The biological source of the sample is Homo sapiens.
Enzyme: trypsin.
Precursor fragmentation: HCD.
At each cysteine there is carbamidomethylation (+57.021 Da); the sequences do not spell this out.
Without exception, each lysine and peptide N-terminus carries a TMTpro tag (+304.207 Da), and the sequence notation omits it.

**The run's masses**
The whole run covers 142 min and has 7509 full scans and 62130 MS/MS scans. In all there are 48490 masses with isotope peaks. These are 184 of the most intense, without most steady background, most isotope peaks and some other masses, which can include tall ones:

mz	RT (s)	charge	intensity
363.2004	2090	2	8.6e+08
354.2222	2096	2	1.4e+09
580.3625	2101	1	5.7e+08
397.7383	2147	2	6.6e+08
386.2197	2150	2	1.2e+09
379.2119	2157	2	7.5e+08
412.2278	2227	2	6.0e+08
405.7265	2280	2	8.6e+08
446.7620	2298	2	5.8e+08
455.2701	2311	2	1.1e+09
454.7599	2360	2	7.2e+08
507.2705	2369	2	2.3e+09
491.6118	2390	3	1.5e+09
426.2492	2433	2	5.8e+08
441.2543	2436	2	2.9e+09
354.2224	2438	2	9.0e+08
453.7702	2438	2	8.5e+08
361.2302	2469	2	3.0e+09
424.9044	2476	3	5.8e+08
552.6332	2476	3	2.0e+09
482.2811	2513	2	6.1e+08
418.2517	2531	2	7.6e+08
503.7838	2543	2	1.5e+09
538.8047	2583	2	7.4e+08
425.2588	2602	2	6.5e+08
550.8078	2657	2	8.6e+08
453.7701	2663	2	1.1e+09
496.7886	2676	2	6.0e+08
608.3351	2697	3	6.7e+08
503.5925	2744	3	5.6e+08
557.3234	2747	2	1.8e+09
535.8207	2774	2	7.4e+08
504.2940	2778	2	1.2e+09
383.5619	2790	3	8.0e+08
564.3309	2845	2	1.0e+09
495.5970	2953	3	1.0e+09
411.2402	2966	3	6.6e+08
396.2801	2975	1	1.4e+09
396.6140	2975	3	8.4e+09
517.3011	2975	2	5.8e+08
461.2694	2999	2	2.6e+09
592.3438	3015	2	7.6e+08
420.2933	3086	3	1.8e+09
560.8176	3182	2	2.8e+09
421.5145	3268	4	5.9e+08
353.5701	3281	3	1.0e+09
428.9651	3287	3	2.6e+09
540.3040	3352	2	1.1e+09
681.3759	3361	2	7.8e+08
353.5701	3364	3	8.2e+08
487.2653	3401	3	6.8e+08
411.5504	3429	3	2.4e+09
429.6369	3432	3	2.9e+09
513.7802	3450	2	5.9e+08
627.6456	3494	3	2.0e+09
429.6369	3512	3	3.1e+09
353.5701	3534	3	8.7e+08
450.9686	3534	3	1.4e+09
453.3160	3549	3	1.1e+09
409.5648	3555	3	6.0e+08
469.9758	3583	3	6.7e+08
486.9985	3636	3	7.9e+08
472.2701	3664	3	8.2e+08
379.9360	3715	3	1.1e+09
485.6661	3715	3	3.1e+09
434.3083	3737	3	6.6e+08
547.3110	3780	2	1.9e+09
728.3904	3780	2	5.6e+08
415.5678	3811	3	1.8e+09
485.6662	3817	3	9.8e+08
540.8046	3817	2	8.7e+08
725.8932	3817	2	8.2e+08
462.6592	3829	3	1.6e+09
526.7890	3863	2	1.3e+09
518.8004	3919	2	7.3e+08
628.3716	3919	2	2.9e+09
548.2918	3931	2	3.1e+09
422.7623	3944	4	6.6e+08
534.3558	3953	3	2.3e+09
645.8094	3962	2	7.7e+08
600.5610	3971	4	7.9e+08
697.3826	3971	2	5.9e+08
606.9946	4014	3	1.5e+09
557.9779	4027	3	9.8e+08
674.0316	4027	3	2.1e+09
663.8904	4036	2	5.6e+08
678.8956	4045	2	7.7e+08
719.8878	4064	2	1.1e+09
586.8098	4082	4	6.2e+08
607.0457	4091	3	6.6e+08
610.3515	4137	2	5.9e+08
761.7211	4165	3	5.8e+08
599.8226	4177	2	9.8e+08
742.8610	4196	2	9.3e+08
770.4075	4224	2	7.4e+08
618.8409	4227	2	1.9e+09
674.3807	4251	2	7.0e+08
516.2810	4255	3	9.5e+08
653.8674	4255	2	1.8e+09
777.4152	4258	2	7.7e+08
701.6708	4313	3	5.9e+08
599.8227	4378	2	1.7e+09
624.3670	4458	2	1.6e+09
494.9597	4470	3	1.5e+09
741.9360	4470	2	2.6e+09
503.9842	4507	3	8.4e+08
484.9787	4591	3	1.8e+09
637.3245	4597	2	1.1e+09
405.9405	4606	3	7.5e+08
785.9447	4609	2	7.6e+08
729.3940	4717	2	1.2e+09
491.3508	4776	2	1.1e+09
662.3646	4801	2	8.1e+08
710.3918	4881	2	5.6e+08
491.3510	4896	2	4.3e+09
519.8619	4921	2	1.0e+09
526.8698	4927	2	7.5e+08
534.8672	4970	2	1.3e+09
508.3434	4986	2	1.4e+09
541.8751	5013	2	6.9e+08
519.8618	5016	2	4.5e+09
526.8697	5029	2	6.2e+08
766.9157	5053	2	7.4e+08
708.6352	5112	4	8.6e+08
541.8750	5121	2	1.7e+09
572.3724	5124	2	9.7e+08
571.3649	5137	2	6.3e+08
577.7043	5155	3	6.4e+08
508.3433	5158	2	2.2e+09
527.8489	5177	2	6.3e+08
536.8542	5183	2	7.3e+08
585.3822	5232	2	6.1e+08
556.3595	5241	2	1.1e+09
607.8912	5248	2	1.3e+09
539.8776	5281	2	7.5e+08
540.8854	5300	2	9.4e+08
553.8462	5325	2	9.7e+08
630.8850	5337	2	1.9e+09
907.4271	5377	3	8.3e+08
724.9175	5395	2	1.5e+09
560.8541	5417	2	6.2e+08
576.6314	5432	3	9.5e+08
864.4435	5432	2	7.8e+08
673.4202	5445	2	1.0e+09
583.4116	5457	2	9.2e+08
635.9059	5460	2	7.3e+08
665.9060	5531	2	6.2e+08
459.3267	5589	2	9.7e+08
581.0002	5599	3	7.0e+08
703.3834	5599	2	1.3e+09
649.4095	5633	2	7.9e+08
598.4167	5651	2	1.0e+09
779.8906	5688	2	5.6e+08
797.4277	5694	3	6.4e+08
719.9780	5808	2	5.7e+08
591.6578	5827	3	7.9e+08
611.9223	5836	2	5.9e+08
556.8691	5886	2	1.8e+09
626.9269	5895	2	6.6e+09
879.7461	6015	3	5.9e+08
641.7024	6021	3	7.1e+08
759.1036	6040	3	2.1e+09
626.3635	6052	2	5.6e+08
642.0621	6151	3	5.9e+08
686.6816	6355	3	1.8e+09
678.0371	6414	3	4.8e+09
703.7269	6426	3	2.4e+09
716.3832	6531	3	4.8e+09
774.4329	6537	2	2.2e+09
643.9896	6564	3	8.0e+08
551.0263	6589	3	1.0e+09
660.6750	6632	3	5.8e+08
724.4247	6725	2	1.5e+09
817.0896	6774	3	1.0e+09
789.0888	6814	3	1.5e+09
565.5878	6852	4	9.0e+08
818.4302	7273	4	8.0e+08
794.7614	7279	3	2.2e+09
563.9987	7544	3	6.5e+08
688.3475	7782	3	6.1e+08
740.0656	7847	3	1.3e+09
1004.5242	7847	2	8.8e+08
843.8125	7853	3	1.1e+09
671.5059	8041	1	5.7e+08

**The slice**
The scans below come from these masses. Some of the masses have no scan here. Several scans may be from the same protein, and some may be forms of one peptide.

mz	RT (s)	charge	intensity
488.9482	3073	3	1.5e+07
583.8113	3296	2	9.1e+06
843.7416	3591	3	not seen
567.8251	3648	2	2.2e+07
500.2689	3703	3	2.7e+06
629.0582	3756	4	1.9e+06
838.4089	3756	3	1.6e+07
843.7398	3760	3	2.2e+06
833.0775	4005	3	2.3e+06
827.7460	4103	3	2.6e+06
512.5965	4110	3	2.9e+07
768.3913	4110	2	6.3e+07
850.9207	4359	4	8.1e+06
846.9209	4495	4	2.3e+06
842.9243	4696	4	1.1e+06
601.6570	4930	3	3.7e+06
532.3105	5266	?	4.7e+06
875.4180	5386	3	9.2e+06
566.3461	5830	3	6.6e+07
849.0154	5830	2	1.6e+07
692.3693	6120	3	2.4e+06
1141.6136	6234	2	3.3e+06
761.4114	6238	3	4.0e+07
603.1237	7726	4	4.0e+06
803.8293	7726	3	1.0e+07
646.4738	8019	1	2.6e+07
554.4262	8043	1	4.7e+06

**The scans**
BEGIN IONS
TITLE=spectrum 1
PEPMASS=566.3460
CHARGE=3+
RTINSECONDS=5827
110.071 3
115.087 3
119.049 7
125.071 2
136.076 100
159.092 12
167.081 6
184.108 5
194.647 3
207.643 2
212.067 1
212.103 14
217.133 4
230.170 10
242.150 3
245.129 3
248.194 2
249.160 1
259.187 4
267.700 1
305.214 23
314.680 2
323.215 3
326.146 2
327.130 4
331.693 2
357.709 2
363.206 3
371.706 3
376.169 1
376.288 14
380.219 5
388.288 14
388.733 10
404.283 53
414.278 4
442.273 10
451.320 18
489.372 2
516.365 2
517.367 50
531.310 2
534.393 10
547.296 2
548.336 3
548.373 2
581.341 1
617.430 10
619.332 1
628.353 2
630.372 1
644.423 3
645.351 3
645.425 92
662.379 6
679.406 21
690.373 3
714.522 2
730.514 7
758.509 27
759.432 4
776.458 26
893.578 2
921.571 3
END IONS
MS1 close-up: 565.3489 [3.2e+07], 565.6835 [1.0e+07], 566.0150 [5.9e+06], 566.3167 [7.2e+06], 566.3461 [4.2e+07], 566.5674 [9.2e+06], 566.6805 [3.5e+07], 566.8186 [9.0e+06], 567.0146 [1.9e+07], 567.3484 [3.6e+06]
Interpreted peaks:
136.076 → Imm-Y
184.108 → internal-PN-28
212.103 → internal-PN
242.150 → internal-LQ
305.214 → cleaved tag
326.146 → internal-PNN
331.693 → y3-17^2
376.288 → a1
380.219 → y4-17^2
388.733 → y4^2
404.283 → b1
451.320 → y1
489.372 → a2
517.367 → b2
548.336 → y2-17
617.430 → a3
645.425 → b3
662.379 → y3-17
679.406 → y3
730.514 → a4
758.509 → b4
759.432 → y4-17
776.458 → y4
893.578 → a5
921.571 → b5
Candidates, best first:
1. VLQLYPNNK (confidence 99%)

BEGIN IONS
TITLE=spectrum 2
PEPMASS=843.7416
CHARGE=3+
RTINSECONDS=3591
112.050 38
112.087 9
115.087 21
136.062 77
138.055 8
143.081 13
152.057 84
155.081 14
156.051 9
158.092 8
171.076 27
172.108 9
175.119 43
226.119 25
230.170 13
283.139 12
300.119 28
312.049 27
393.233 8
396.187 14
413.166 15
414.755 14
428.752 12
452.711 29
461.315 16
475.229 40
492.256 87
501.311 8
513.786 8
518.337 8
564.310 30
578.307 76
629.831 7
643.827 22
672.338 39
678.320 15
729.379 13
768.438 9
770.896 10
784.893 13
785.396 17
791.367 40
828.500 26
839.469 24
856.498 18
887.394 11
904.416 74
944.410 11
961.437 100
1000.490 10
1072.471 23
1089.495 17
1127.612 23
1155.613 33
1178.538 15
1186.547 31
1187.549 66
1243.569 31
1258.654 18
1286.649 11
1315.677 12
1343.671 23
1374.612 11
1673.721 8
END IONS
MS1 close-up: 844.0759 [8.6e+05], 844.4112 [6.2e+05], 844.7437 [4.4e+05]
Interpreted peaks:
112.087 → Imm-R-17
143.081 → internal-P(ox)G-28
155.081 → internal-GP
158.092 → y1-17
171.076 → internal-P(ox)G
175.119 → y1
226.119 → internal-PQ
283.139 → internal-GPQ
300.119 → internal-P(ox)GE
393.233 → b5^2
396.187 → y7^2
413.166 → internal-P(ox)P(ox)GE
428.752 → b6^2
452.711 → y8^2
461.315 → b1
475.229 → y4-17
492.256 → y4
501.311 → b2-17
513.786 → b8^2
518.337 → b2
578.307 → b9^2
643.827 → b10^2
672.338 → b11^2
678.320 → y6
768.438 → b5-17
784.893 → b13^2
785.396 → b13^2 iso1
791.367 → y7
828.500 → a6
839.469 → b6-17
856.498 → b6
887.394 → y8-17
904.416 → y8
944.410 → y9-17
961.437 → y9
1072.471 → y10-17
1089.495 → y10
1127.612 → a9
1155.613 → b9
1186.547 → y11
1243.569 → y12
1258.654 → a10
1286.649 → b10
1315.677 → a11
1343.671 → b11
1374.612 → y13
1673.721 → y16
Candidates, best first:
1. RGPP(ox)GAP(ox)GEMGPQGP(ox)P(ox)GEP(ox)GFR (confidence 70%)

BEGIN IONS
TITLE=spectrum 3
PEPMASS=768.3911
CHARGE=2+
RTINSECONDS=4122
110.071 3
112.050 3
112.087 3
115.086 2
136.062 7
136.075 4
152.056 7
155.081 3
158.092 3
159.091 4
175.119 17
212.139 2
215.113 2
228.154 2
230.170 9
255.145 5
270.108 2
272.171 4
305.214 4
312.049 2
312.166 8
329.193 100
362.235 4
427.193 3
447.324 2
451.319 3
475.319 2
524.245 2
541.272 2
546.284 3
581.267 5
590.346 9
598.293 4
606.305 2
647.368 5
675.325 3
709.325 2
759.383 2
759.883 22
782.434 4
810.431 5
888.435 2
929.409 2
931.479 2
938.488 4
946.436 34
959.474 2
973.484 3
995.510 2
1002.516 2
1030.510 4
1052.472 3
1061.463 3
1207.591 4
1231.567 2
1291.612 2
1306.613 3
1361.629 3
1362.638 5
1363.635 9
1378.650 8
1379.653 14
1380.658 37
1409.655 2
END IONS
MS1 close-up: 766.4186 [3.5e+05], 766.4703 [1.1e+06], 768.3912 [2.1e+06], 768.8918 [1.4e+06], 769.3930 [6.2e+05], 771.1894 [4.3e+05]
Interpreted peaks:
112.087 → Imm-R-17
136.075 → Imm-Y
155.081 → internal-GP
158.092 → y1-17
175.119 → y1
255.145 → y2-17
270.108 → internal-GPD
272.171 → y2
305.214 → cleaved tag
312.166 → y3-17
329.193 → y3
362.235 → b1
427.193 → y4-17
447.324 → a2
475.319 → b2
524.245 → y5-17
541.272 → y5
581.267 → y6-17
590.346 → b3
598.293 → y6
647.368 → b4
709.325 → y7-17
759.383 → parent-18^2
759.883 → parent-17^2
782.434 → a5
810.431 → b5
929.409 → y9-17
938.488 → b6
946.436 → y9
995.510 → b7
1061.463 → y10
1207.591 → b9
Candidates, best first:
1. GLDGYQGPDGPR (confidence 99%)

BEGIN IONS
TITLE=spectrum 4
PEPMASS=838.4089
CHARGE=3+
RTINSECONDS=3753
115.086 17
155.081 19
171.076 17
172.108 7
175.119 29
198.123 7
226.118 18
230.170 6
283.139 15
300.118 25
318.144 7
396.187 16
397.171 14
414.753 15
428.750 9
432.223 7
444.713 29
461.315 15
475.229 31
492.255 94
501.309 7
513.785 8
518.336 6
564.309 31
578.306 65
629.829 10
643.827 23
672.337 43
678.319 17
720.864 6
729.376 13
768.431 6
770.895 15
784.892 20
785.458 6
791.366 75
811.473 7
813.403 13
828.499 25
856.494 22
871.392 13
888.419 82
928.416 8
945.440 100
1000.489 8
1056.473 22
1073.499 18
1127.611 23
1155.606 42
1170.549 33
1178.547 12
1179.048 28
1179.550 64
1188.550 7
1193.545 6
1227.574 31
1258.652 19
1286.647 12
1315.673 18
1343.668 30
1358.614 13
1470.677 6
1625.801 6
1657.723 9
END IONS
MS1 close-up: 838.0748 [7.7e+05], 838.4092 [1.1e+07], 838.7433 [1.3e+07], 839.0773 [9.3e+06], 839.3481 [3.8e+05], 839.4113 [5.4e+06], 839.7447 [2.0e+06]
Interpreted peaks:
155.081 → internal-GP
171.076 → internal-P(ox)G
175.119 → y1
198.123 → internal-PQ-28
226.118 → internal-PQ
283.139 → internal-GPQ
300.118 → internal-P(ox)GE
318.144 → internal-P(ox)GF
396.187 → y7^2
397.171 → internal-PP(ox)GE
428.750 → b6^2
444.713 → y8^2
461.315 → b1
475.229 → y4-17
492.255 → y4
501.309 → b2-17
513.785 → b8^2
518.336 → b2
578.306 → b9^2
643.827 → b10^2
672.337 → b11^2
678.319 → y6
720.864 → b12^2
768.431 → b5-17
784.892 → b13^2
785.458 → b5
791.366 → y7
813.403 → b14^2
828.499 → a6
856.494 → b6
871.392 → y8-17
888.419 → y8
928.416 → y9-17
945.440 → y9
1056.473 → y10-17
1073.499 → y10
1127.611 → a9
1155.606 → b9
1170.549 → y11
1227.574 → y12
1258.652 → a10
1286.647 → b10
1315.673 → a11
1343.668 → b11
1358.614 → y13
1625.801 → b14
1657.723 → y16
Candidates, best first:
1. RGPP(ox)GAP(ox)GEMGPQGPP(ox)GEP(ox)GFR (confidence 70%)

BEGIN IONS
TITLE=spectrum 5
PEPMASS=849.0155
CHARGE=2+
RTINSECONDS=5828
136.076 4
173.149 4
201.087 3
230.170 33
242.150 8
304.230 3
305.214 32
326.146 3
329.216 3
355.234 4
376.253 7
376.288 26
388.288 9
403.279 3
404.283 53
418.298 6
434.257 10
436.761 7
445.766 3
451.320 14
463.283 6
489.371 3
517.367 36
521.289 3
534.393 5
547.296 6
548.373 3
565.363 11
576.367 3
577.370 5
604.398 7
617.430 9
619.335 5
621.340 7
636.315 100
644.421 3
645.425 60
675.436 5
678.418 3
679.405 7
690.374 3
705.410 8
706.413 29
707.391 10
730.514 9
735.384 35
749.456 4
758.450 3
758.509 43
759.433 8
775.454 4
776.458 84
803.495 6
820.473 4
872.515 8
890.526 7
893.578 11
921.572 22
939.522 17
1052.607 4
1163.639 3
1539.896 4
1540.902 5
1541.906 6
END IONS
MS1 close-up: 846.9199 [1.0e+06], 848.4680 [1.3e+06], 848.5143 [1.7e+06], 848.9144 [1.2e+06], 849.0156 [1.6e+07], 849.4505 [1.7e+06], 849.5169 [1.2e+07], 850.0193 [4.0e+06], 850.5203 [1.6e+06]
The same neutral mass as scan 1, at another charge and at about the same time. Recurring here: that scan's b1, b2, b3, b4, b5, y1, y3 and y4.
Interpreted peaks:
136.076 → Imm-Y
242.150 → internal-LQ
305.214 → cleaved tag
326.146 → internal-PNN
355.234 → internal-LQL
376.288 → a1
404.283 → b1
451.320 → y1
489.371 → a2
517.367 → b2
565.363 → y2
617.430 → a3
645.425 → b3
679.405 → y3
730.514 → a4
758.450 → y4-18
758.509 → b4
759.433 → y4-17
776.458 → y4
893.578 → a5
921.572 → b5
939.522 → y5
1052.607 → y6
1163.639 → y7-17
Candidates, best first:
1. VLQLYPNNK (confidence 99%)

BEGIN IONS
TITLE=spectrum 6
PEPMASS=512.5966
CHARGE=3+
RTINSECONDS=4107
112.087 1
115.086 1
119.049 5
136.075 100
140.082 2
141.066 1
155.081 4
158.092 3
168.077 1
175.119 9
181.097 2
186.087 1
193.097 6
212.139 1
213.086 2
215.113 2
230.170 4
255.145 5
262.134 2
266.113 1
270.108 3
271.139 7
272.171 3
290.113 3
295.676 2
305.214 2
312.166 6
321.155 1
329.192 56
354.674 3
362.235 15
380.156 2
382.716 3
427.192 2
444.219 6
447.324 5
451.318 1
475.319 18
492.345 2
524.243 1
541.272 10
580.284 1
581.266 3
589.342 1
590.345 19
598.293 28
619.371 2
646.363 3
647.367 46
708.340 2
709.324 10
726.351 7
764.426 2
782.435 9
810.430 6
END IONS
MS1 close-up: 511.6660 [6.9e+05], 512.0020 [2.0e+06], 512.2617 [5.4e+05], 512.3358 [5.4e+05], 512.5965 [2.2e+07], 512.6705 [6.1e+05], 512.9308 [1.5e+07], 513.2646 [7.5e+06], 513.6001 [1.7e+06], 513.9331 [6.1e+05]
The same neutral mass as scan 3, at another charge and at about the same time. The peaks in common include that scan's b3, b4, b5, y1, y2, y3, y5 and y6.
Interpreted peaks:
112.087 → Imm-R-17
136.075 → Imm-Y
155.081 → internal-GP
158.092 → y1-17
175.119 → y1
186.087 → internal-QG
213.086 → internal-PD
255.145 → y2-17
262.134 → y5-18^2
270.108 → internal-GPD
271.139 → y5^2
272.171 → y2
305.214 → cleaved tag
312.166 → y3-17
329.192 → y3
354.674 → y7-18^2
362.235 → b1
427.192 → y4-17
444.219 → y4
447.324 → a2
475.319 → b2
524.243 → y5-17
541.272 → y5
580.284 → y6-18
581.266 → y6-17
590.345 → b3
598.293 → y6
619.371 → a4
647.367 → b4
708.340 → y7-18
709.324 → y7-17
726.351 → y7
782.435 → a5
810.430 → b5
Candidates, best first:
1. GLDGYQGPDGPR (confidence 99%)

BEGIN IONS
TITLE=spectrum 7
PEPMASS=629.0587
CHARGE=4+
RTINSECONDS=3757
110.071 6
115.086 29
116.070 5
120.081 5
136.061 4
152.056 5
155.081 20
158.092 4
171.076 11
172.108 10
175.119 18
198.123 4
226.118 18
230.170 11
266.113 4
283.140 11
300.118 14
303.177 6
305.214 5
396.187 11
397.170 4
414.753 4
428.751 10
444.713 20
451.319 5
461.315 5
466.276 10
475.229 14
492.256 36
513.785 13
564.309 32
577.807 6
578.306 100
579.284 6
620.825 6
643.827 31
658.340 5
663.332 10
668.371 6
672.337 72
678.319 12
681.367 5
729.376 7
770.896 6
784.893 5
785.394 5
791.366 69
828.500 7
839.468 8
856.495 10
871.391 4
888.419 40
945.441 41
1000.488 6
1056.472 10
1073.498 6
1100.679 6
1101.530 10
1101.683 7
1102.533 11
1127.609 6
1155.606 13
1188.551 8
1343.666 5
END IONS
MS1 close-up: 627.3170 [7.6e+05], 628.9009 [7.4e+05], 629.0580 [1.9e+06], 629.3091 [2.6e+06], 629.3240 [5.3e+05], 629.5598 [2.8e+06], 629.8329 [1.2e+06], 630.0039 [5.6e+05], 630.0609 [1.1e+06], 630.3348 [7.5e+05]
Interpreted peaks:
120.081 → Imm-F
155.081 → internal-GP
158.092 → y1-17
171.076 → internal-P(ox)G
175.119 → y1
198.123 → internal-PQ-28
226.118 → internal-PQ
283.140 → internal-GPQ
300.118 → internal-P(ox)GE
305.214 → cleaved tag
396.187 → y7^2
397.170 → internal-PP(ox)GE
428.751 → b6^2
444.713 → y8^2
461.315 → b1
475.229 → y4-17
492.256 → y4
513.785 → b8^2
578.306 → b9^2
643.827 → b10^2
663.332 → b11-18^2
672.337 → b11^2
678.319 → y6
784.893 → b13^2
785.394 → b13^2 iso1
791.366 → y7
828.500 → a6
839.468 → b6-17
856.495 → b6
871.391 → y8-17
888.419 → y8
945.441 → y9
1056.472 → y10-17
1073.498 → y10
1127.609 → a9
1155.606 → b9
1343.666 → b11
Candidates, best first:
1. RGPP(ox)GAP(ox)GEMGPQGPP(ox)GEP(ox)GFR (confidence 70%)

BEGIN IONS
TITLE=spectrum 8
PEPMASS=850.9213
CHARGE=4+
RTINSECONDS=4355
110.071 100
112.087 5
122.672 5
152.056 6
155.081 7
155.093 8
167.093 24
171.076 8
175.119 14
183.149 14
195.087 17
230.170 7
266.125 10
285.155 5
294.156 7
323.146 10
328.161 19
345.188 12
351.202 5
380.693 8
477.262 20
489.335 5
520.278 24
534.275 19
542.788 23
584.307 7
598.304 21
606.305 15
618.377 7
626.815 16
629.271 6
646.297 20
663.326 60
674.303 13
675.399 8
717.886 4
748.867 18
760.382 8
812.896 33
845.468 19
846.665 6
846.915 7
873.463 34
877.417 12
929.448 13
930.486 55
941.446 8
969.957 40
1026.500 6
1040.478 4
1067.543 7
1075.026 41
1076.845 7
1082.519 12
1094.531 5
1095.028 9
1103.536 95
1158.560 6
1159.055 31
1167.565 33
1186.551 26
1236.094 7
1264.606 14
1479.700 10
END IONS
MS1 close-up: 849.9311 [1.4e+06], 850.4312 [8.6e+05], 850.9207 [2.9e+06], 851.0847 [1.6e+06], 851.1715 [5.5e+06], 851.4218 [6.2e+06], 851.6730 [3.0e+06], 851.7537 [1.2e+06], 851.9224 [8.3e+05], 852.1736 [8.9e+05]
Interpreted peaks:
110.071 → Imm-H
112.087 → Imm-R-17
155.081 → internal-GP
167.093 → internal-GH-28
171.076 → internal-P(ox)G
175.119 → y1
195.087 → internal-GH
266.125 → internal-HQ
323.146 → internal-GHQ
328.161 → y3-17
345.188 → y3
477.262 → b2
534.275 → b8^2
598.304 → b9^2
606.305 → b3
626.815 → b10^2
629.271 → y6-17
646.297 → y6
663.326 → b4
748.867 → y15^2
760.382 → b5
812.896 → y17^2
845.468 → a6
846.665 → parent-17^4
846.915 → parent-17^4 iso1
873.463 → b6
877.417 → y18^2
929.448 → y9
930.486 → b7
941.446 → y19^2
969.957 → y20^2
1026.500 → y21^2
1067.543 → b8
1075.026 → y22^2
1094.531 → y23-18^2
1095.028 → y23-17^2
1103.536 → y23^2
1158.560 → y24-18^2
1159.055 → y24-17^2
1167.565 → y24^2
1186.551 → y12
1236.094 → y25^2
1264.606 → y26^2
1479.700 → y15-17
Candidates, best first:
1. GDEGPIGHQGPIGQEGAPGRP(ox)GSP(ox)GLP(ox)GMP(ox)GR (confidence 65%)
2. GDEGPIGHQGPIGQEGAPGRP(ox)GSP(ox)GLPGM(ox)P(ox)GR (confidence 5%)
The fragments leave the site open.

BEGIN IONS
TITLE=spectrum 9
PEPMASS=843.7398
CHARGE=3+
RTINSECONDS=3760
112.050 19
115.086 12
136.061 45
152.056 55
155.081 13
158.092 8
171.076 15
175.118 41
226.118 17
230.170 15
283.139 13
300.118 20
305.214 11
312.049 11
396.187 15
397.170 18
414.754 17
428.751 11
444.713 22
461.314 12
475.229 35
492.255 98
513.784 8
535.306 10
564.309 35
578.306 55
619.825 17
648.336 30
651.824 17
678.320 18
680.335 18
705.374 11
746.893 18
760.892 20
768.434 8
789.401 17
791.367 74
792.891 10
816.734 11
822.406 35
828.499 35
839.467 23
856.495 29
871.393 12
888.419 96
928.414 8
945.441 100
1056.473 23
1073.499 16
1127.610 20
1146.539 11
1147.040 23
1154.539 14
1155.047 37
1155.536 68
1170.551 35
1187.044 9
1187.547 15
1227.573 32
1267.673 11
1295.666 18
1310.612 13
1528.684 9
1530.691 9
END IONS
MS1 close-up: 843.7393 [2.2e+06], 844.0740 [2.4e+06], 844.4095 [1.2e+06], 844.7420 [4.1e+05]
Interpreted peaks:
155.081 → internal-GP
158.092 → y1-17
171.076 → internal-P(ox)G
175.118 → y1
226.118 → internal-PQ
283.139 → internal-GPQ
300.118 → internal-P(ox)GE
305.214 → cleaved tag
396.187 → y7^2
397.170 → internal-PP(ox)GE
428.751 → b6^2
444.713 → y8^2
461.314 → b1
475.229 → y4-17
492.255 → y4
513.784 → b8^2
578.306 → b9^2
651.824 → b10^2
678.320 → y6
680.335 → b11^2
768.434 → b5-17
791.367 → y7
792.891 → b13^2
822.406 → parent-64^3
828.499 → a6
839.467 → b6-17
856.495 → b6
871.393 → y8-17
888.419 → y8
928.414 → y9-17
945.441 → y9
1056.473 → y10-17
1073.499 → y10
1170.551 → y11
1227.573 → y12
1295.666 → b11-64
1310.612 → y13-64
Candidates, best first:
1. RGPP(ox)GAP(ox)GEM(ox)GPQGPP(ox)GEP(ox)GFR (confidence 70%)

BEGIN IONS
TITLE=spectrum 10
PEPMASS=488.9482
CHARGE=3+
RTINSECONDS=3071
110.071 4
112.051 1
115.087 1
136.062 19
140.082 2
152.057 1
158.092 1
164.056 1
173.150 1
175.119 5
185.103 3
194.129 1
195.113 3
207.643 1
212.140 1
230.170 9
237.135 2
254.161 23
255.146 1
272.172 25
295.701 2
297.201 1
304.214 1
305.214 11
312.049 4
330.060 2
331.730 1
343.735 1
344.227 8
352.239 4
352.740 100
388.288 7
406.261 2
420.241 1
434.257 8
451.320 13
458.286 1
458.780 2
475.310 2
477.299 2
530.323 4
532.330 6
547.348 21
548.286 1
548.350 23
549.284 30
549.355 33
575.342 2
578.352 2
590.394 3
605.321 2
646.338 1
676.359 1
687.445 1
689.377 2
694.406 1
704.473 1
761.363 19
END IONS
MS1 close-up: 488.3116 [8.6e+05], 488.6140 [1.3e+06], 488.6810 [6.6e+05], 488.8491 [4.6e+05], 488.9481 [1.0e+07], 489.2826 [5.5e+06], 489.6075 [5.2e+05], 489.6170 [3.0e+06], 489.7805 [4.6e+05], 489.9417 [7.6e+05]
Interpreted peaks:
254.161 → internal-PR
295.701 → y2-17^2
304.214 → y2^2
305.214 → cleaved tag
344.227 → y3-17^2
352.740 → y3^2
406.261 → a1
434.257 → b1
451.320 → y1
458.780 → y5^2
549.284 → b2
590.394 → y2-17
646.338 → b3
687.445 → y3-17
704.473 → y3
761.363 → b4
Candidates, best first:
1. EDPDPRK (confidence 99%)

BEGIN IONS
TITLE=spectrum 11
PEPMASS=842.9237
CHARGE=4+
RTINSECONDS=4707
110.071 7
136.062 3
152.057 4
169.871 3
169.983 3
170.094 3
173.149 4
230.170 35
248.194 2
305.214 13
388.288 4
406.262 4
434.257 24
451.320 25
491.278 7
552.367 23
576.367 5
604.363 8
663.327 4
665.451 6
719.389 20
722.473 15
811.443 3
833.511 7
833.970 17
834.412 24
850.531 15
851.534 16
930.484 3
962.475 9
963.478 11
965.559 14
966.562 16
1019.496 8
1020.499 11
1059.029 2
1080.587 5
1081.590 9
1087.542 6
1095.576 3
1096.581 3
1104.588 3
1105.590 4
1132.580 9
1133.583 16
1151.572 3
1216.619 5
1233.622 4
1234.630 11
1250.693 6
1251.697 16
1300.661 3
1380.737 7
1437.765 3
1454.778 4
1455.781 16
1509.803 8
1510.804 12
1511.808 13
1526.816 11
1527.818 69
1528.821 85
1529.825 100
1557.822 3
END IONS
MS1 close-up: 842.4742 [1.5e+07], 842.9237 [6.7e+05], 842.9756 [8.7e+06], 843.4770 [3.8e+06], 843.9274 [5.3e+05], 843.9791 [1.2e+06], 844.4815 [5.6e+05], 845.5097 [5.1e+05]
Interpreted peaks: none
Candidates, best first: none found

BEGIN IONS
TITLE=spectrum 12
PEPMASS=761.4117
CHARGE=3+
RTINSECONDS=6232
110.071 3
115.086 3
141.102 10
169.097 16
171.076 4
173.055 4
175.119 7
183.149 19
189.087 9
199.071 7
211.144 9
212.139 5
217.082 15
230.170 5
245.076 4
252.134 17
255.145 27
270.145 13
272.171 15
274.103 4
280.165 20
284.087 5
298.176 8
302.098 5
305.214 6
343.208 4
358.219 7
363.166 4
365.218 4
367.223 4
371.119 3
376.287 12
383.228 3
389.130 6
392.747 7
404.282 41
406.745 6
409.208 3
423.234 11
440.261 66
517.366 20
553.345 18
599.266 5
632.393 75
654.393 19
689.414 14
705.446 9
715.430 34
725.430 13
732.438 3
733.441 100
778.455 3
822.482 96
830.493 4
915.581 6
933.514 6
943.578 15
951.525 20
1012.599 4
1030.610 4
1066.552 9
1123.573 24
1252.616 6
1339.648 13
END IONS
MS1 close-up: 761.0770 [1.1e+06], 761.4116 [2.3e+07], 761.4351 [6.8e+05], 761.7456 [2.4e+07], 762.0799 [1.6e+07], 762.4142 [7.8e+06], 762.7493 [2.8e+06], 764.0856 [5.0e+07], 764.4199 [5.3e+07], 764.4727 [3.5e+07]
Interpreted peaks:
141.102 → internal-PA-28
169.097 → internal-PA
173.055 → internal-GD
175.119 → y1
183.149 → internal-PL-28
189.087 → internal-DT-28
199.071 → internal-DT-18
211.144 → internal-PL
217.082 → internal-DT
245.076 → internal-DE
252.134 → internal-PAT-18
255.145 → y2-17
270.145 → internal-PAT
272.171 → y2
274.103 → internal-SEG
280.165 → internal-PLS-18
284.087 → internal-EGD-18
298.176 → internal-PLS
302.098 → internal-EGD
305.214 → cleaved tag
343.208 → y3
376.287 → a1
383.228 → internal-PATL
389.130 → internal-SEGD
404.282 → b1
423.234 → y4-17
440.261 → y4
517.366 → b2
553.345 → y5
599.266 → internal-PLSEGD
632.393 → b3
654.393 → y6
705.446 → a4
715.430 → b4-18
725.430 → y7
733.441 → b4
822.482 → y8
830.493 → b5
915.581 → a6
933.514 → y9-18
943.578 → b6
951.525 → y9
1012.599 → b7-18
1030.610 → b7
1066.552 → y10
1123.573 → y11
1252.616 → y12
1339.648 → y13
Candidates, best first:
1. VLDTPLSEGDEPATLPAPR (confidence 99%)

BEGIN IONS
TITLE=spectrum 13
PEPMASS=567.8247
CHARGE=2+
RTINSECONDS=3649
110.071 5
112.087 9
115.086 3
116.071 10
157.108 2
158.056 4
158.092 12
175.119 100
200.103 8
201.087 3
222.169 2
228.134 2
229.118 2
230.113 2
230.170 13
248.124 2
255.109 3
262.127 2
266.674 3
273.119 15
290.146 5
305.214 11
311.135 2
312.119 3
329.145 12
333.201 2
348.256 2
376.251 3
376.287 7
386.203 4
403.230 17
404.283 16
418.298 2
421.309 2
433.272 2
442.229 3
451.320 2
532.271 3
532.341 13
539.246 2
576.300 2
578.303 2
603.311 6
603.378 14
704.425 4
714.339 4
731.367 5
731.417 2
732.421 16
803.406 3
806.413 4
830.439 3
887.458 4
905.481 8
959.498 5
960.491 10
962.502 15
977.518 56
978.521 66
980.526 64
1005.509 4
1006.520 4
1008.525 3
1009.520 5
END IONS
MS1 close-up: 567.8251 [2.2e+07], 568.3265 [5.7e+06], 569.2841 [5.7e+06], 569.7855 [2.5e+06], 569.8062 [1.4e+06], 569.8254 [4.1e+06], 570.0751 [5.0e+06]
Interpreted peaks:
112.087 → Imm-R-17
157.108 → y1-18
158.092 → y1-17
175.119 → y1
273.119 → y2-17
290.146 → y2
305.214 → cleaved tag
311.135 → internal-QAE-18
329.145 → internal-QAE
376.287 → a1
386.203 → y3-17
403.230 → y3
404.283 → b1
442.229 → internal-QAEI
532.271 → y4
532.341 → b2
603.311 → y5
603.378 → b3
704.425 → a4
714.339 → y6-17
731.367 → y6
732.421 → b4
Candidates, best first:
1. VQAEIDR (confidence 99%)

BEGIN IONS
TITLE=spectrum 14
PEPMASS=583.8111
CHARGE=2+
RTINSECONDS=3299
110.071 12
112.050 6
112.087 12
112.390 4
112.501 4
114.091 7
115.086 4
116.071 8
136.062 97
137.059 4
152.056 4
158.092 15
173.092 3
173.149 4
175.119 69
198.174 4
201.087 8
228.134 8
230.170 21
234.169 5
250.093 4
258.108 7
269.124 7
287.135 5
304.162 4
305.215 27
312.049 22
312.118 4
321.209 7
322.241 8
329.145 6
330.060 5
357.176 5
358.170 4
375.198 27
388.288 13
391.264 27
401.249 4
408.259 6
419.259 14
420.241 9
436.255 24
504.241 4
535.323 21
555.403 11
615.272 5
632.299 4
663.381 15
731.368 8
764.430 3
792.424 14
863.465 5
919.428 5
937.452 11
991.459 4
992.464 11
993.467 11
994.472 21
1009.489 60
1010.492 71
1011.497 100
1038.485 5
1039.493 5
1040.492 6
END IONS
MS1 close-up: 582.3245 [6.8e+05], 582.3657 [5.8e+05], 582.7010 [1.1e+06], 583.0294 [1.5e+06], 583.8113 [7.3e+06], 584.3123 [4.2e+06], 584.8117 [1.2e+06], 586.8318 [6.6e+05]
Interpreted peaks:
112.087 → Imm-R-17
158.092 → y1-17
175.119 → y1
287.135 → y2-17
304.162 → y2
305.215 → cleaved tag
329.145 → internal-QEA
357.176 → internal-VQE
358.170 → y3-17
375.198 → y3
408.259 → a1
436.255 → b1
504.241 → y4
535.323 → b2
615.272 → y5-17
632.299 → y5
663.381 → b3
731.368 → y6
764.430 → a4
792.424 → b4
863.465 → b5
Candidates, best first:
1. MVQEAER (confidence 99%)

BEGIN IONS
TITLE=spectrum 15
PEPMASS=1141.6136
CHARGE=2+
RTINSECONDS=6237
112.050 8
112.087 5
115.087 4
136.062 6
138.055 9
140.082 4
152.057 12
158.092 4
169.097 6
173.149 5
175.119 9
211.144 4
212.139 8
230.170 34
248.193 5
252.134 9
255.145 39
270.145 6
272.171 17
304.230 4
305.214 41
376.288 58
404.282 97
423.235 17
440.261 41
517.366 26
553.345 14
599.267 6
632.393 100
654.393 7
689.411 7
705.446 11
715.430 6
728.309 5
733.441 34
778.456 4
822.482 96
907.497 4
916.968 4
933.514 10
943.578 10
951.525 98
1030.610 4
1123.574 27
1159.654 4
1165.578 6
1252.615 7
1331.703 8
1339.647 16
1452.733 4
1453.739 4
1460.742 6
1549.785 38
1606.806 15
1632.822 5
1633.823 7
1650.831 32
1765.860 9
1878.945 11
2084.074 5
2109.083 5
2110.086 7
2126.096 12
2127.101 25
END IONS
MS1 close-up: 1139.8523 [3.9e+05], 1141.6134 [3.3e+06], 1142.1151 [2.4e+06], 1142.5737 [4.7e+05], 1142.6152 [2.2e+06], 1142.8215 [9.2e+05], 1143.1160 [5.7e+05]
The same neutral mass as scan 12, at another charge and at about the same time. Recurring here: that scan's y4, y5, y6, y8, y9, y11, y12 and y13.
Interpreted peaks:
112.087 → Imm-R-17
158.092 → y1-17
169.097 → internal-PA
175.119 → y1
211.144 → internal-PL
252.134 → internal-PAT-18
255.145 → y2-17
270.145 → internal-PAT
272.171 → y2
305.214 → cleaved tag
376.288 → a1
404.282 → b1
423.235 → y4-17
440.261 → y4
517.366 → b2
553.345 → y5
599.267 → internal-PLSEGD
632.393 → b3
654.393 → y6
705.446 → a4
715.430 → b4-18
733.441 → b4
822.482 → y8
933.514 → y9-18
943.578 → b6
951.525 → y9
1030.610 → b7
1123.574 → y11
1159.654 → b8
1252.615 → y12
1331.703 → b10
1339.647 → y13
1452.733 → y14
1453.739 → y14 iso1
1460.742 → b11
1549.785 → y15
1632.822 → y16-18
1633.823 → y16-18 iso1
1650.831 → y16
1765.860 → y17
1878.945 → y18
Candidates, best first:
1. VLDTPLSEGDEPATLPAPR (confidence 99%)

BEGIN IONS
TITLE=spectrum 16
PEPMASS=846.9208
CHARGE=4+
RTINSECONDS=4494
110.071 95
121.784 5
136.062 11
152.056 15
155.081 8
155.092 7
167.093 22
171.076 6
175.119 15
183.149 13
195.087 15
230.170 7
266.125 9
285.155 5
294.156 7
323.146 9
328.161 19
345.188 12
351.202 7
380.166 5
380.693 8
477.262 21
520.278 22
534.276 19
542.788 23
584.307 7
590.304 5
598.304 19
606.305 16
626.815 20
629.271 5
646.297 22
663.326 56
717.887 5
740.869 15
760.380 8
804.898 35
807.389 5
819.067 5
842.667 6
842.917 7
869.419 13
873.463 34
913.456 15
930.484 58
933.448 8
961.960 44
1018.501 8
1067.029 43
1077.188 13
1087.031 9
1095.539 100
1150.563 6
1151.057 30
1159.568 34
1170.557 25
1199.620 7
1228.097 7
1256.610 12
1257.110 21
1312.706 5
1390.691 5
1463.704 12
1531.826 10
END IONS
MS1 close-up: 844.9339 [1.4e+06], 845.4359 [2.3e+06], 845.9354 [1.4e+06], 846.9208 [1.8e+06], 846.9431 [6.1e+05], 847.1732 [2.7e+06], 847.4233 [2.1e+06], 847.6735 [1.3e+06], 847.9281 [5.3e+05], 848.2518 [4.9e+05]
Interpreted peaks:
110.071 → Imm-H
155.081 → internal-GP
167.093 → internal-GH-28
171.076 → internal-P(ox)G
175.119 → y1
195.087 → internal-GH
266.125 → internal-HQ
323.146 → internal-GHQ
328.161 → y3-17
345.188 → y3
380.166 → internal-GHQG
477.262 → b2
534.276 → b8^2
590.304 → internal-PIGHQG
598.304 → b9^2
606.305 → b3
626.815 → b10^2
629.271 → y6-17
646.297 → y6
663.326 → b4
740.869 → y15^2
760.380 → b5
804.898 → y17^2
819.067 → y25^3
842.667 → parent-17^4
842.917 → parent-17^4 iso1
869.419 → y18^2
873.463 → b6
913.456 → y9
930.484 → b7
933.448 → y19^2
961.960 → y20^2
1018.501 → y21^2
1067.029 → y22^2
1087.031 → y23-17^2
1095.539 → y23^2
1150.563 → y24-18^2
1151.057 → y24-17^2
1159.568 → y24^2
1170.557 → y12
1228.097 → y25^2
1256.610 → y26^2
1257.110 → y26^2 iso1
1463.704 → y15-17
Candidates, best first:
1. GDEGPIGHQGPIGQEGAPGRP(ox)GSPGLP(ox)GMP(ox)GR (confidence 60%)
2. GDEGPIGHQGPIGQEGAPGRP(ox)GSPGLPGM(ox)P(ox)GR (confidence 5%)
The fragments leave the site open.

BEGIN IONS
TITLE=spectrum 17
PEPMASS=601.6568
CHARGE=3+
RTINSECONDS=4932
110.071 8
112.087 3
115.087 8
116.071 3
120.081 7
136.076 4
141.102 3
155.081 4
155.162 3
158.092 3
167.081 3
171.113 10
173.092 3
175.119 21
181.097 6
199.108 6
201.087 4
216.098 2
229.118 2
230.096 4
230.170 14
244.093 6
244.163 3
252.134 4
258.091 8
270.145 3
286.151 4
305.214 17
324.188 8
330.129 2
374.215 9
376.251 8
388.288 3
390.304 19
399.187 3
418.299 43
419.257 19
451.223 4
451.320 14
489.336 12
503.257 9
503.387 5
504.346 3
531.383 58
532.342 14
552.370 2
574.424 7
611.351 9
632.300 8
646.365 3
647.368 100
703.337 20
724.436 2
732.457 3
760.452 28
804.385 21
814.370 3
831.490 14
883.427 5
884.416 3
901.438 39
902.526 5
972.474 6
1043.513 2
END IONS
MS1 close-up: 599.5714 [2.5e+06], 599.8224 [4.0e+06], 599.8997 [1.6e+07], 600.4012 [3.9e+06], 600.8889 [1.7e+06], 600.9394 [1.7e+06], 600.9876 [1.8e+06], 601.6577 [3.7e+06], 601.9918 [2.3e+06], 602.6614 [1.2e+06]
Interpreted peaks:
112.087 → Imm-R-17
155.081 → internal-TA-18
158.092 → y1-17
171.113 → internal-PT-28
173.092 → internal-TA
175.119 → y1
181.097 → internal-PT-18
199.108 → internal-PT
201.087 → internal-AE
229.118 → internal-LD
252.134 → y4^2
270.145 → internal-APT
286.151 → y2-17
305.214 → cleaved tag
330.129 → internal-AEE
374.215 → y3
399.187 → internal-PTAE
419.257 → b1
451.223 → y8^2
503.257 → y4
504.346 → a2
532.342 → b2
632.300 → y5
647.368 → b3
703.337 → y6
732.457 → a4
760.452 → b4
804.385 → y7
831.490 → b5
883.427 → y8-18
884.416 → y8-17
901.438 → y8
902.526 → b6
972.474 → y9
1043.513 → y10
Candidates, best first:
1. NLDLAAPTAEEAQR (confidence 99%)

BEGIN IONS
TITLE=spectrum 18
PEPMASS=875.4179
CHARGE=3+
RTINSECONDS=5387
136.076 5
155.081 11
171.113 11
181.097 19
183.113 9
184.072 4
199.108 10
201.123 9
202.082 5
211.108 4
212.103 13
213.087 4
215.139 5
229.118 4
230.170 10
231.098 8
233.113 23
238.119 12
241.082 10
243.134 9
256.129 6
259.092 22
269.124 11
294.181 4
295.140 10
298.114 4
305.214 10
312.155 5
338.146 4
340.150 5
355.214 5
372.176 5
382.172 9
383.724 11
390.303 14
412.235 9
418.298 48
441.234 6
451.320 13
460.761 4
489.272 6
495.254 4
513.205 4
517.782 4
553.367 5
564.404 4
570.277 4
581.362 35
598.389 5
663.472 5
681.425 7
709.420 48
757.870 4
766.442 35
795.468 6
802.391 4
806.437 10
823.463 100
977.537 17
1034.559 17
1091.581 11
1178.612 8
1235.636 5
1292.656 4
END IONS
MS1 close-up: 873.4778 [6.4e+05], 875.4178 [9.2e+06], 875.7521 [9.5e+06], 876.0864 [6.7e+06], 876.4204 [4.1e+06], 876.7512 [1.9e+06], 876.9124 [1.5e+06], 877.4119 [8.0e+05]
Interpreted peaks:
136.076 → Imm-Y
155.081 → internal-GP
171.113 → internal-PT-28
181.097 → internal-PT-18
184.072 → internal-GGS-18
199.108 → internal-PT
201.123 → internal-EV-28
202.082 → internal-GGS
211.108 → internal-EV-18
212.103 → internal-GGP
215.139 → internal-TI
229.118 → internal-EV
231.098 → internal-EE-28
233.113 → y2
238.119 → internal-GPT-18
241.082 → internal-EE-18
243.134 → internal-IE
256.129 → internal-GPT
259.092 → internal-EE
269.124 → internal-GGPG
305.214 → cleaved tag
372.176 → internal-IEE
390.303 → a1
418.298 → b1
441.234 → internal-PTIE
553.367 → a2
570.277 → internal-PTIEE
581.362 → b2
681.425 → a3
709.420 → b3
766.442 → b4
795.468 → a5
806.437 → b5-17
823.463 → b5
977.537 → b7
1034.559 → b8
1091.581 → b9
1178.612 → b10
1235.636 → b11
1292.656 → b12
Candidates, best first:
1. LYQGGPGGGSGGGGSGASGGPTIEEVD (confidence 99%)

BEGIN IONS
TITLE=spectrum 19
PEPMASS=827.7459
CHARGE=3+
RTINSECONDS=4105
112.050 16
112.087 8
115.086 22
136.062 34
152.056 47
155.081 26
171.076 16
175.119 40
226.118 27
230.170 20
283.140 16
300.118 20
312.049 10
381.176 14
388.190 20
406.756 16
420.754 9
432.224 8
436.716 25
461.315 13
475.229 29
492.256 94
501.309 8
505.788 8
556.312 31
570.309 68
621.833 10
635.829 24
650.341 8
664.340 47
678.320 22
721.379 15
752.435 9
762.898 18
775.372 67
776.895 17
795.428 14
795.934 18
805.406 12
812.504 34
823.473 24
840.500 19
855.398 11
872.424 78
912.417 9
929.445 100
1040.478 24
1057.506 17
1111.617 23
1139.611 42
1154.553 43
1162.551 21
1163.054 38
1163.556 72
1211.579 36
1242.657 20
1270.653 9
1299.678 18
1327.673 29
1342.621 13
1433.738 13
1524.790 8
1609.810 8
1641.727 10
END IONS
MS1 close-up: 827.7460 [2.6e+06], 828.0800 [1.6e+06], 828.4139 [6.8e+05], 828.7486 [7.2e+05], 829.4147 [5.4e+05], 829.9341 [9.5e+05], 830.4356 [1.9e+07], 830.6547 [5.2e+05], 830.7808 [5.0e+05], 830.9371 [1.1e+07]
Interpreted peaks:
112.087 → Imm-R-17
155.081 → internal-GP
171.076 → internal-P(ox)G
175.119 → y1
226.118 → internal-PQ
283.140 → internal-GPQ
300.118 → internal-P(ox)GE
381.176 → internal-PPGE
388.190 → y7^2
420.754 → b6^2
436.716 → y8^2
461.315 → b1
475.229 → y4-17
492.256 → y4
501.309 → b2-17
505.788 → b8^2
570.309 → b9^2
635.829 → b10^2
664.340 → b11^2
678.320 → y6
752.435 → b5-17
775.372 → y7
776.895 → b13^2
805.406 → b14^2
812.504 → a6
823.473 → b6-17
840.500 → b6
855.398 → y8-17
872.424 → y8
912.417 → y9-17
929.445 → y9
1040.478 → y10-17
1057.506 → y10
1111.617 → a9
1139.611 → b9
1154.553 → y11
1211.579 → y12
1242.657 → a10
1270.653 → b10
1299.678 → a11
1327.673 → b11
1342.621 → y13
1609.810 → b14
1641.727 → y16
Candidates, best first:
1. RGPPGAP(ox)GEMGPQGPPGEP(ox)GFR (confidence 75%)

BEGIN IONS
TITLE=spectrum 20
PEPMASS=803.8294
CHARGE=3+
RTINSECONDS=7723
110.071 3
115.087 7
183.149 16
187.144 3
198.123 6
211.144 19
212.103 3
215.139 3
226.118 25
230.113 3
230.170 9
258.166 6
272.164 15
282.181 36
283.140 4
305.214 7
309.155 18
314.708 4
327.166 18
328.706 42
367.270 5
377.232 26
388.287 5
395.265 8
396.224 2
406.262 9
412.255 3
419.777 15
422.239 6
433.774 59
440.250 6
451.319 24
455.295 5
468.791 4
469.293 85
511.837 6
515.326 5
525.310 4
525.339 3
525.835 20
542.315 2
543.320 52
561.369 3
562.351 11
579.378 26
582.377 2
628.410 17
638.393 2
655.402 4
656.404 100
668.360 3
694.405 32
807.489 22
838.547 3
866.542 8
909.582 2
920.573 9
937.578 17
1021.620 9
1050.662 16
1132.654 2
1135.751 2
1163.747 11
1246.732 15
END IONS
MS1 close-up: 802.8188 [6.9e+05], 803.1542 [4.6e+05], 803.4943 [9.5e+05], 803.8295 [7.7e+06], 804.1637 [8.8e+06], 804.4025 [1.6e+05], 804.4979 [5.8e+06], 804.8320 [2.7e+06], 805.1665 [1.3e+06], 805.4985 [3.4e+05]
Interpreted peaks:
110.071 → Imm-H
183.149 → internal-LP-28
187.144 → internal-TL-28
198.123 → internal-PQ-28
211.144 → internal-LP
212.103 → internal-QT-18
215.139 → internal-TL
226.118 → internal-PQ
230.113 → internal-QT
272.164 → b2^2
282.181 → internal-PLA
305.214 → cleaved tag
309.155 → internal-PQT-18
327.166 → internal-PQT
328.706 → b3^2
377.232 → b4^2
395.265 → internal-LPLA
406.262 → b1
433.774 → b5^2
440.250 → internal-LPQT
451.319 → y1
469.293 → b6^2
515.326 → a2
525.310 → b2-18
525.835 → b7^2
543.320 → b2
561.369 → y2-18
562.351 → y2-17
579.378 → y2
582.377 → b8^2
628.410 → a3
638.393 → b3-18
656.404 → b3
668.360 → internal-PQTLLD
694.405 → y3
807.489 → y4
838.547 → a5
866.542 → b5
909.582 → a6
920.573 → y5
937.578 → b6
1021.620 → y6
1050.662 → b7
1132.654 → y7-17
1135.751 → a8
1163.747 → b8
1246.732 → y8
Candidates, best first:
1. THLPLALLPQTLLDQK (confidence 99%)

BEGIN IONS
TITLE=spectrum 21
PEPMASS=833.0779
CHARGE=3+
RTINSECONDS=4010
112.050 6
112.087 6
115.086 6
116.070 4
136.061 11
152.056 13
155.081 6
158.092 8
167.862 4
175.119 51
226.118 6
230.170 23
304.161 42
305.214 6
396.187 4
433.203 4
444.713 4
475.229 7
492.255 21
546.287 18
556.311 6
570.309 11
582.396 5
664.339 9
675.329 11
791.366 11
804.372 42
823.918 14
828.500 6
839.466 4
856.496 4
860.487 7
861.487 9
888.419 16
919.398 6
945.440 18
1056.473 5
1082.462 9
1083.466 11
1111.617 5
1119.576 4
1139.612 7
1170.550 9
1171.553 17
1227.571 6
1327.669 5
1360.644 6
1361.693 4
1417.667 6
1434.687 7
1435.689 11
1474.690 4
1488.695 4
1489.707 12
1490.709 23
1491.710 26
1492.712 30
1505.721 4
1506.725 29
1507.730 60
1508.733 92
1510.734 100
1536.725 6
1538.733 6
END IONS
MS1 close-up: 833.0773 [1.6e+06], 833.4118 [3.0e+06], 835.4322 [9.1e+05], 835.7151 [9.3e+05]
Interpreted peaks:
112.087 → Imm-R-17
158.092 → y1-17
175.119 → y1
226.118 → internal-GAP
305.214 → cleaved tag
396.187 → y7^2
444.713 → y8^2
475.229 → y4-17
492.255 → y4
570.309 → b9^2
664.339 → b11^2
791.366 → y7
828.500 → a6
839.466 → b6-17
856.496 → b6
888.419 → y8
945.440 → y9
1056.473 → y10-17
1111.617 → a9
1139.612 → b9
1170.550 → y11
1227.571 → y12
1327.669 → b11
Candidates, best first:
1. RGPP(ox)GAPGEMGPQGPP(ox)GEP(ox)GFR (confidence 35%)

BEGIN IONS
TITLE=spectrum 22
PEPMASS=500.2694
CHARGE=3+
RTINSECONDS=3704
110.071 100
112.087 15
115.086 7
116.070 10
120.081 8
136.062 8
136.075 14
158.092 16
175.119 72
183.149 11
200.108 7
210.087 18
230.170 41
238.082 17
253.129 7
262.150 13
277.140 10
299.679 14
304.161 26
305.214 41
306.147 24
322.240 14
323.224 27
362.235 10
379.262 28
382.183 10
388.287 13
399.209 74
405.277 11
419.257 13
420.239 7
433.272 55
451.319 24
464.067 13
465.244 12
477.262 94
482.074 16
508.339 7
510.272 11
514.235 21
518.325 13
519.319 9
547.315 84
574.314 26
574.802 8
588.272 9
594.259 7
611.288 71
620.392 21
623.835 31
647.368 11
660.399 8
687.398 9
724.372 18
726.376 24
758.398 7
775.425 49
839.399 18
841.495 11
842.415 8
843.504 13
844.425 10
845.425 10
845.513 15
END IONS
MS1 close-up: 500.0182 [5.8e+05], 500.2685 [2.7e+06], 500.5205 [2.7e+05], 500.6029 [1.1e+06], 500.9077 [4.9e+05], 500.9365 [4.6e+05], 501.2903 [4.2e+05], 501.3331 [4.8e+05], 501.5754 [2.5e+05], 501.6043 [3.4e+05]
Interpreted peaks:
110.071 → Imm-H
112.087 → Imm-R-17
158.092 → y1-17
175.119 → y1
200.108 → y3^2
262.150 → y2
305.214 → cleaved tag
306.147 → y5^2
382.183 → y3-17
399.209 → y3
405.277 → a1
433.272 → b1
514.235 → y4
519.319 → a2
547.315 → b2
594.259 → y5-17
611.288 → y5
660.399 → b3
724.372 → y6
758.398 → b4-17
775.425 → b4
839.399 → y7
Candidates, best first:
1. QNLDLPDHSR (confidence 99%)

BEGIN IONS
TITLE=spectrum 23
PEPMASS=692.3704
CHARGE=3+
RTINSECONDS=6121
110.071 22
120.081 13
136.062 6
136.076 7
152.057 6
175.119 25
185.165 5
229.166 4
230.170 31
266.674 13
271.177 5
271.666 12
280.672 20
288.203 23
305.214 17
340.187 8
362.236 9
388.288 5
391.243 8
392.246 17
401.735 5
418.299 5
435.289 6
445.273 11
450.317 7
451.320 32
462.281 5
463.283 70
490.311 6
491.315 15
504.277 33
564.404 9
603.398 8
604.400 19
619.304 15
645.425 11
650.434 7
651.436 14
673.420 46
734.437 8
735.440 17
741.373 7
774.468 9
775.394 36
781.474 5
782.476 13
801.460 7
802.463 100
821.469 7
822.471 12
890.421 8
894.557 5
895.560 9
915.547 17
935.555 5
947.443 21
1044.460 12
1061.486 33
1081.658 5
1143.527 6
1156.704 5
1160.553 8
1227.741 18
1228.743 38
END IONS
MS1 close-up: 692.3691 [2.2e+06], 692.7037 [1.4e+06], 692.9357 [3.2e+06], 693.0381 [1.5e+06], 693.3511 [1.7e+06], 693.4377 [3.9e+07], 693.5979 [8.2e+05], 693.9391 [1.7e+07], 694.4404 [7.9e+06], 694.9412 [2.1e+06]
Interpreted peaks:
175.119 → y1
271.177 → y2-17
288.203 → y2
305.214 → cleaved tag
340.187 → internal-PLE
362.236 → b1
435.289 → a2
445.273 → b2-18
463.283 → b2
504.277 → y4
619.304 → y5
645.425 → a4
673.420 → b4
774.468 → a5
775.394 → y7
802.463 → b5
890.421 → y8
915.547 → b6
947.443 → y9
1044.460 → y10-17
1061.486 → y10
1143.527 → y11-17
1160.553 → y11
Candidates, best first:
1. GTPLELVNGDGVDSEIR (confidence 99%)

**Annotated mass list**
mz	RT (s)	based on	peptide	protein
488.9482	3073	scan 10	EDPDPRK	GOT1
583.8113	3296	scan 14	MVQEAER	HSPA2
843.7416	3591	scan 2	RGPP(ox)GAP(ox)GEMGPQGP(ox)P(ox)GEP(ox)GFR (uncertain)	COL4A2, if the peptide is right
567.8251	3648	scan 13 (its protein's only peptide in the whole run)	VQAEIDR	CYP2J2 (rests on one peptide)
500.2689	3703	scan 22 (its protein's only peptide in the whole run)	QNLDLPDHSR	ZFP37 (rests on one peptide)
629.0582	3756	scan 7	RGPP(ox)GAP(ox)GEMGPQGPP(ox)GEP(ox)GFR (uncertain)	COL4A2, if the peptide is right
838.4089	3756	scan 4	RGPP(ox)GAP(ox)GEMGPQGPP(ox)GEP(ox)GFR (uncertain)	COL4A2, if the peptide is right
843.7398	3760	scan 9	RGPP(ox)GAP(ox)GEM(ox)GPQGPP(ox)GEP(ox)GFR (uncertain)	COL4A2, if the peptide is right
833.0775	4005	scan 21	RGPP(ox)GAPGEMGPQGPP(ox)GEP(ox)GFR (only a guess)	COL4A2, if the peptide is right
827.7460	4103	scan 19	RGPPGAP(ox)GEMGPQGPPGEP(ox)GFR (uncertain)	COL4A2, if the peptide is right
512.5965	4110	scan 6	GLDGYQGPDGPR	COL4A2
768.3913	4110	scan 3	GLDGYQGPDGPR	COL4A2
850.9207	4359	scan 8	GDEGPIGHQGPIGQEGAPGRP(ox)GSP(ox)GLP(ox)GMP(ox)GR (uncertain)	COL4A2, if the peptide is right
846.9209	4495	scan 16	GDEGPIGHQGPIGQEGAPGRP(ox)GSPGLP(ox)GMP(ox)GR (uncertain)	COL4A2, if the peptide is right
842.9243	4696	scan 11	no label	-
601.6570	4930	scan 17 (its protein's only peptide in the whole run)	NLDLAAPTAEEAQR	PLCD3 (rests on one peptide)
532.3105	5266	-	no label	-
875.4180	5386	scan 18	LYQGGPGGGSGGGGSGASGGPTIEEVD	HSPA2
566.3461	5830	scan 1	VLQLYPNNK	FKBP4
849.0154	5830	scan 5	VLQLYPNNK	FKBP4
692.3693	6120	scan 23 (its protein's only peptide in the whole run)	GTPLELVNGDGVDSEIR	PI4KB (rests on one peptide)
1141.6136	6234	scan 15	VLDTPLSEGDEPATLPAPR	SPTB
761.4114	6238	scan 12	VLDTPLSEGDEPATLPAPR	SPTB
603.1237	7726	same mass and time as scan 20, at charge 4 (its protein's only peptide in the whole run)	THLPLALLPQTLLDQK	SULT1A1 (or a close relative) (rests on one peptide)
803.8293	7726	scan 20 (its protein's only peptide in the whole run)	THLPLALLPQTLLDQK	SULT1A1 (or a close relative) (rests on one peptide)
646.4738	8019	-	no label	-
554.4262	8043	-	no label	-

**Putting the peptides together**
- Scans 14 and 18: 2 peptides of Heat shock-related 70 kDa protein 2 (HSPA2, P54652). These scans cover residues 521-527 and 613-639 of its 639 residues.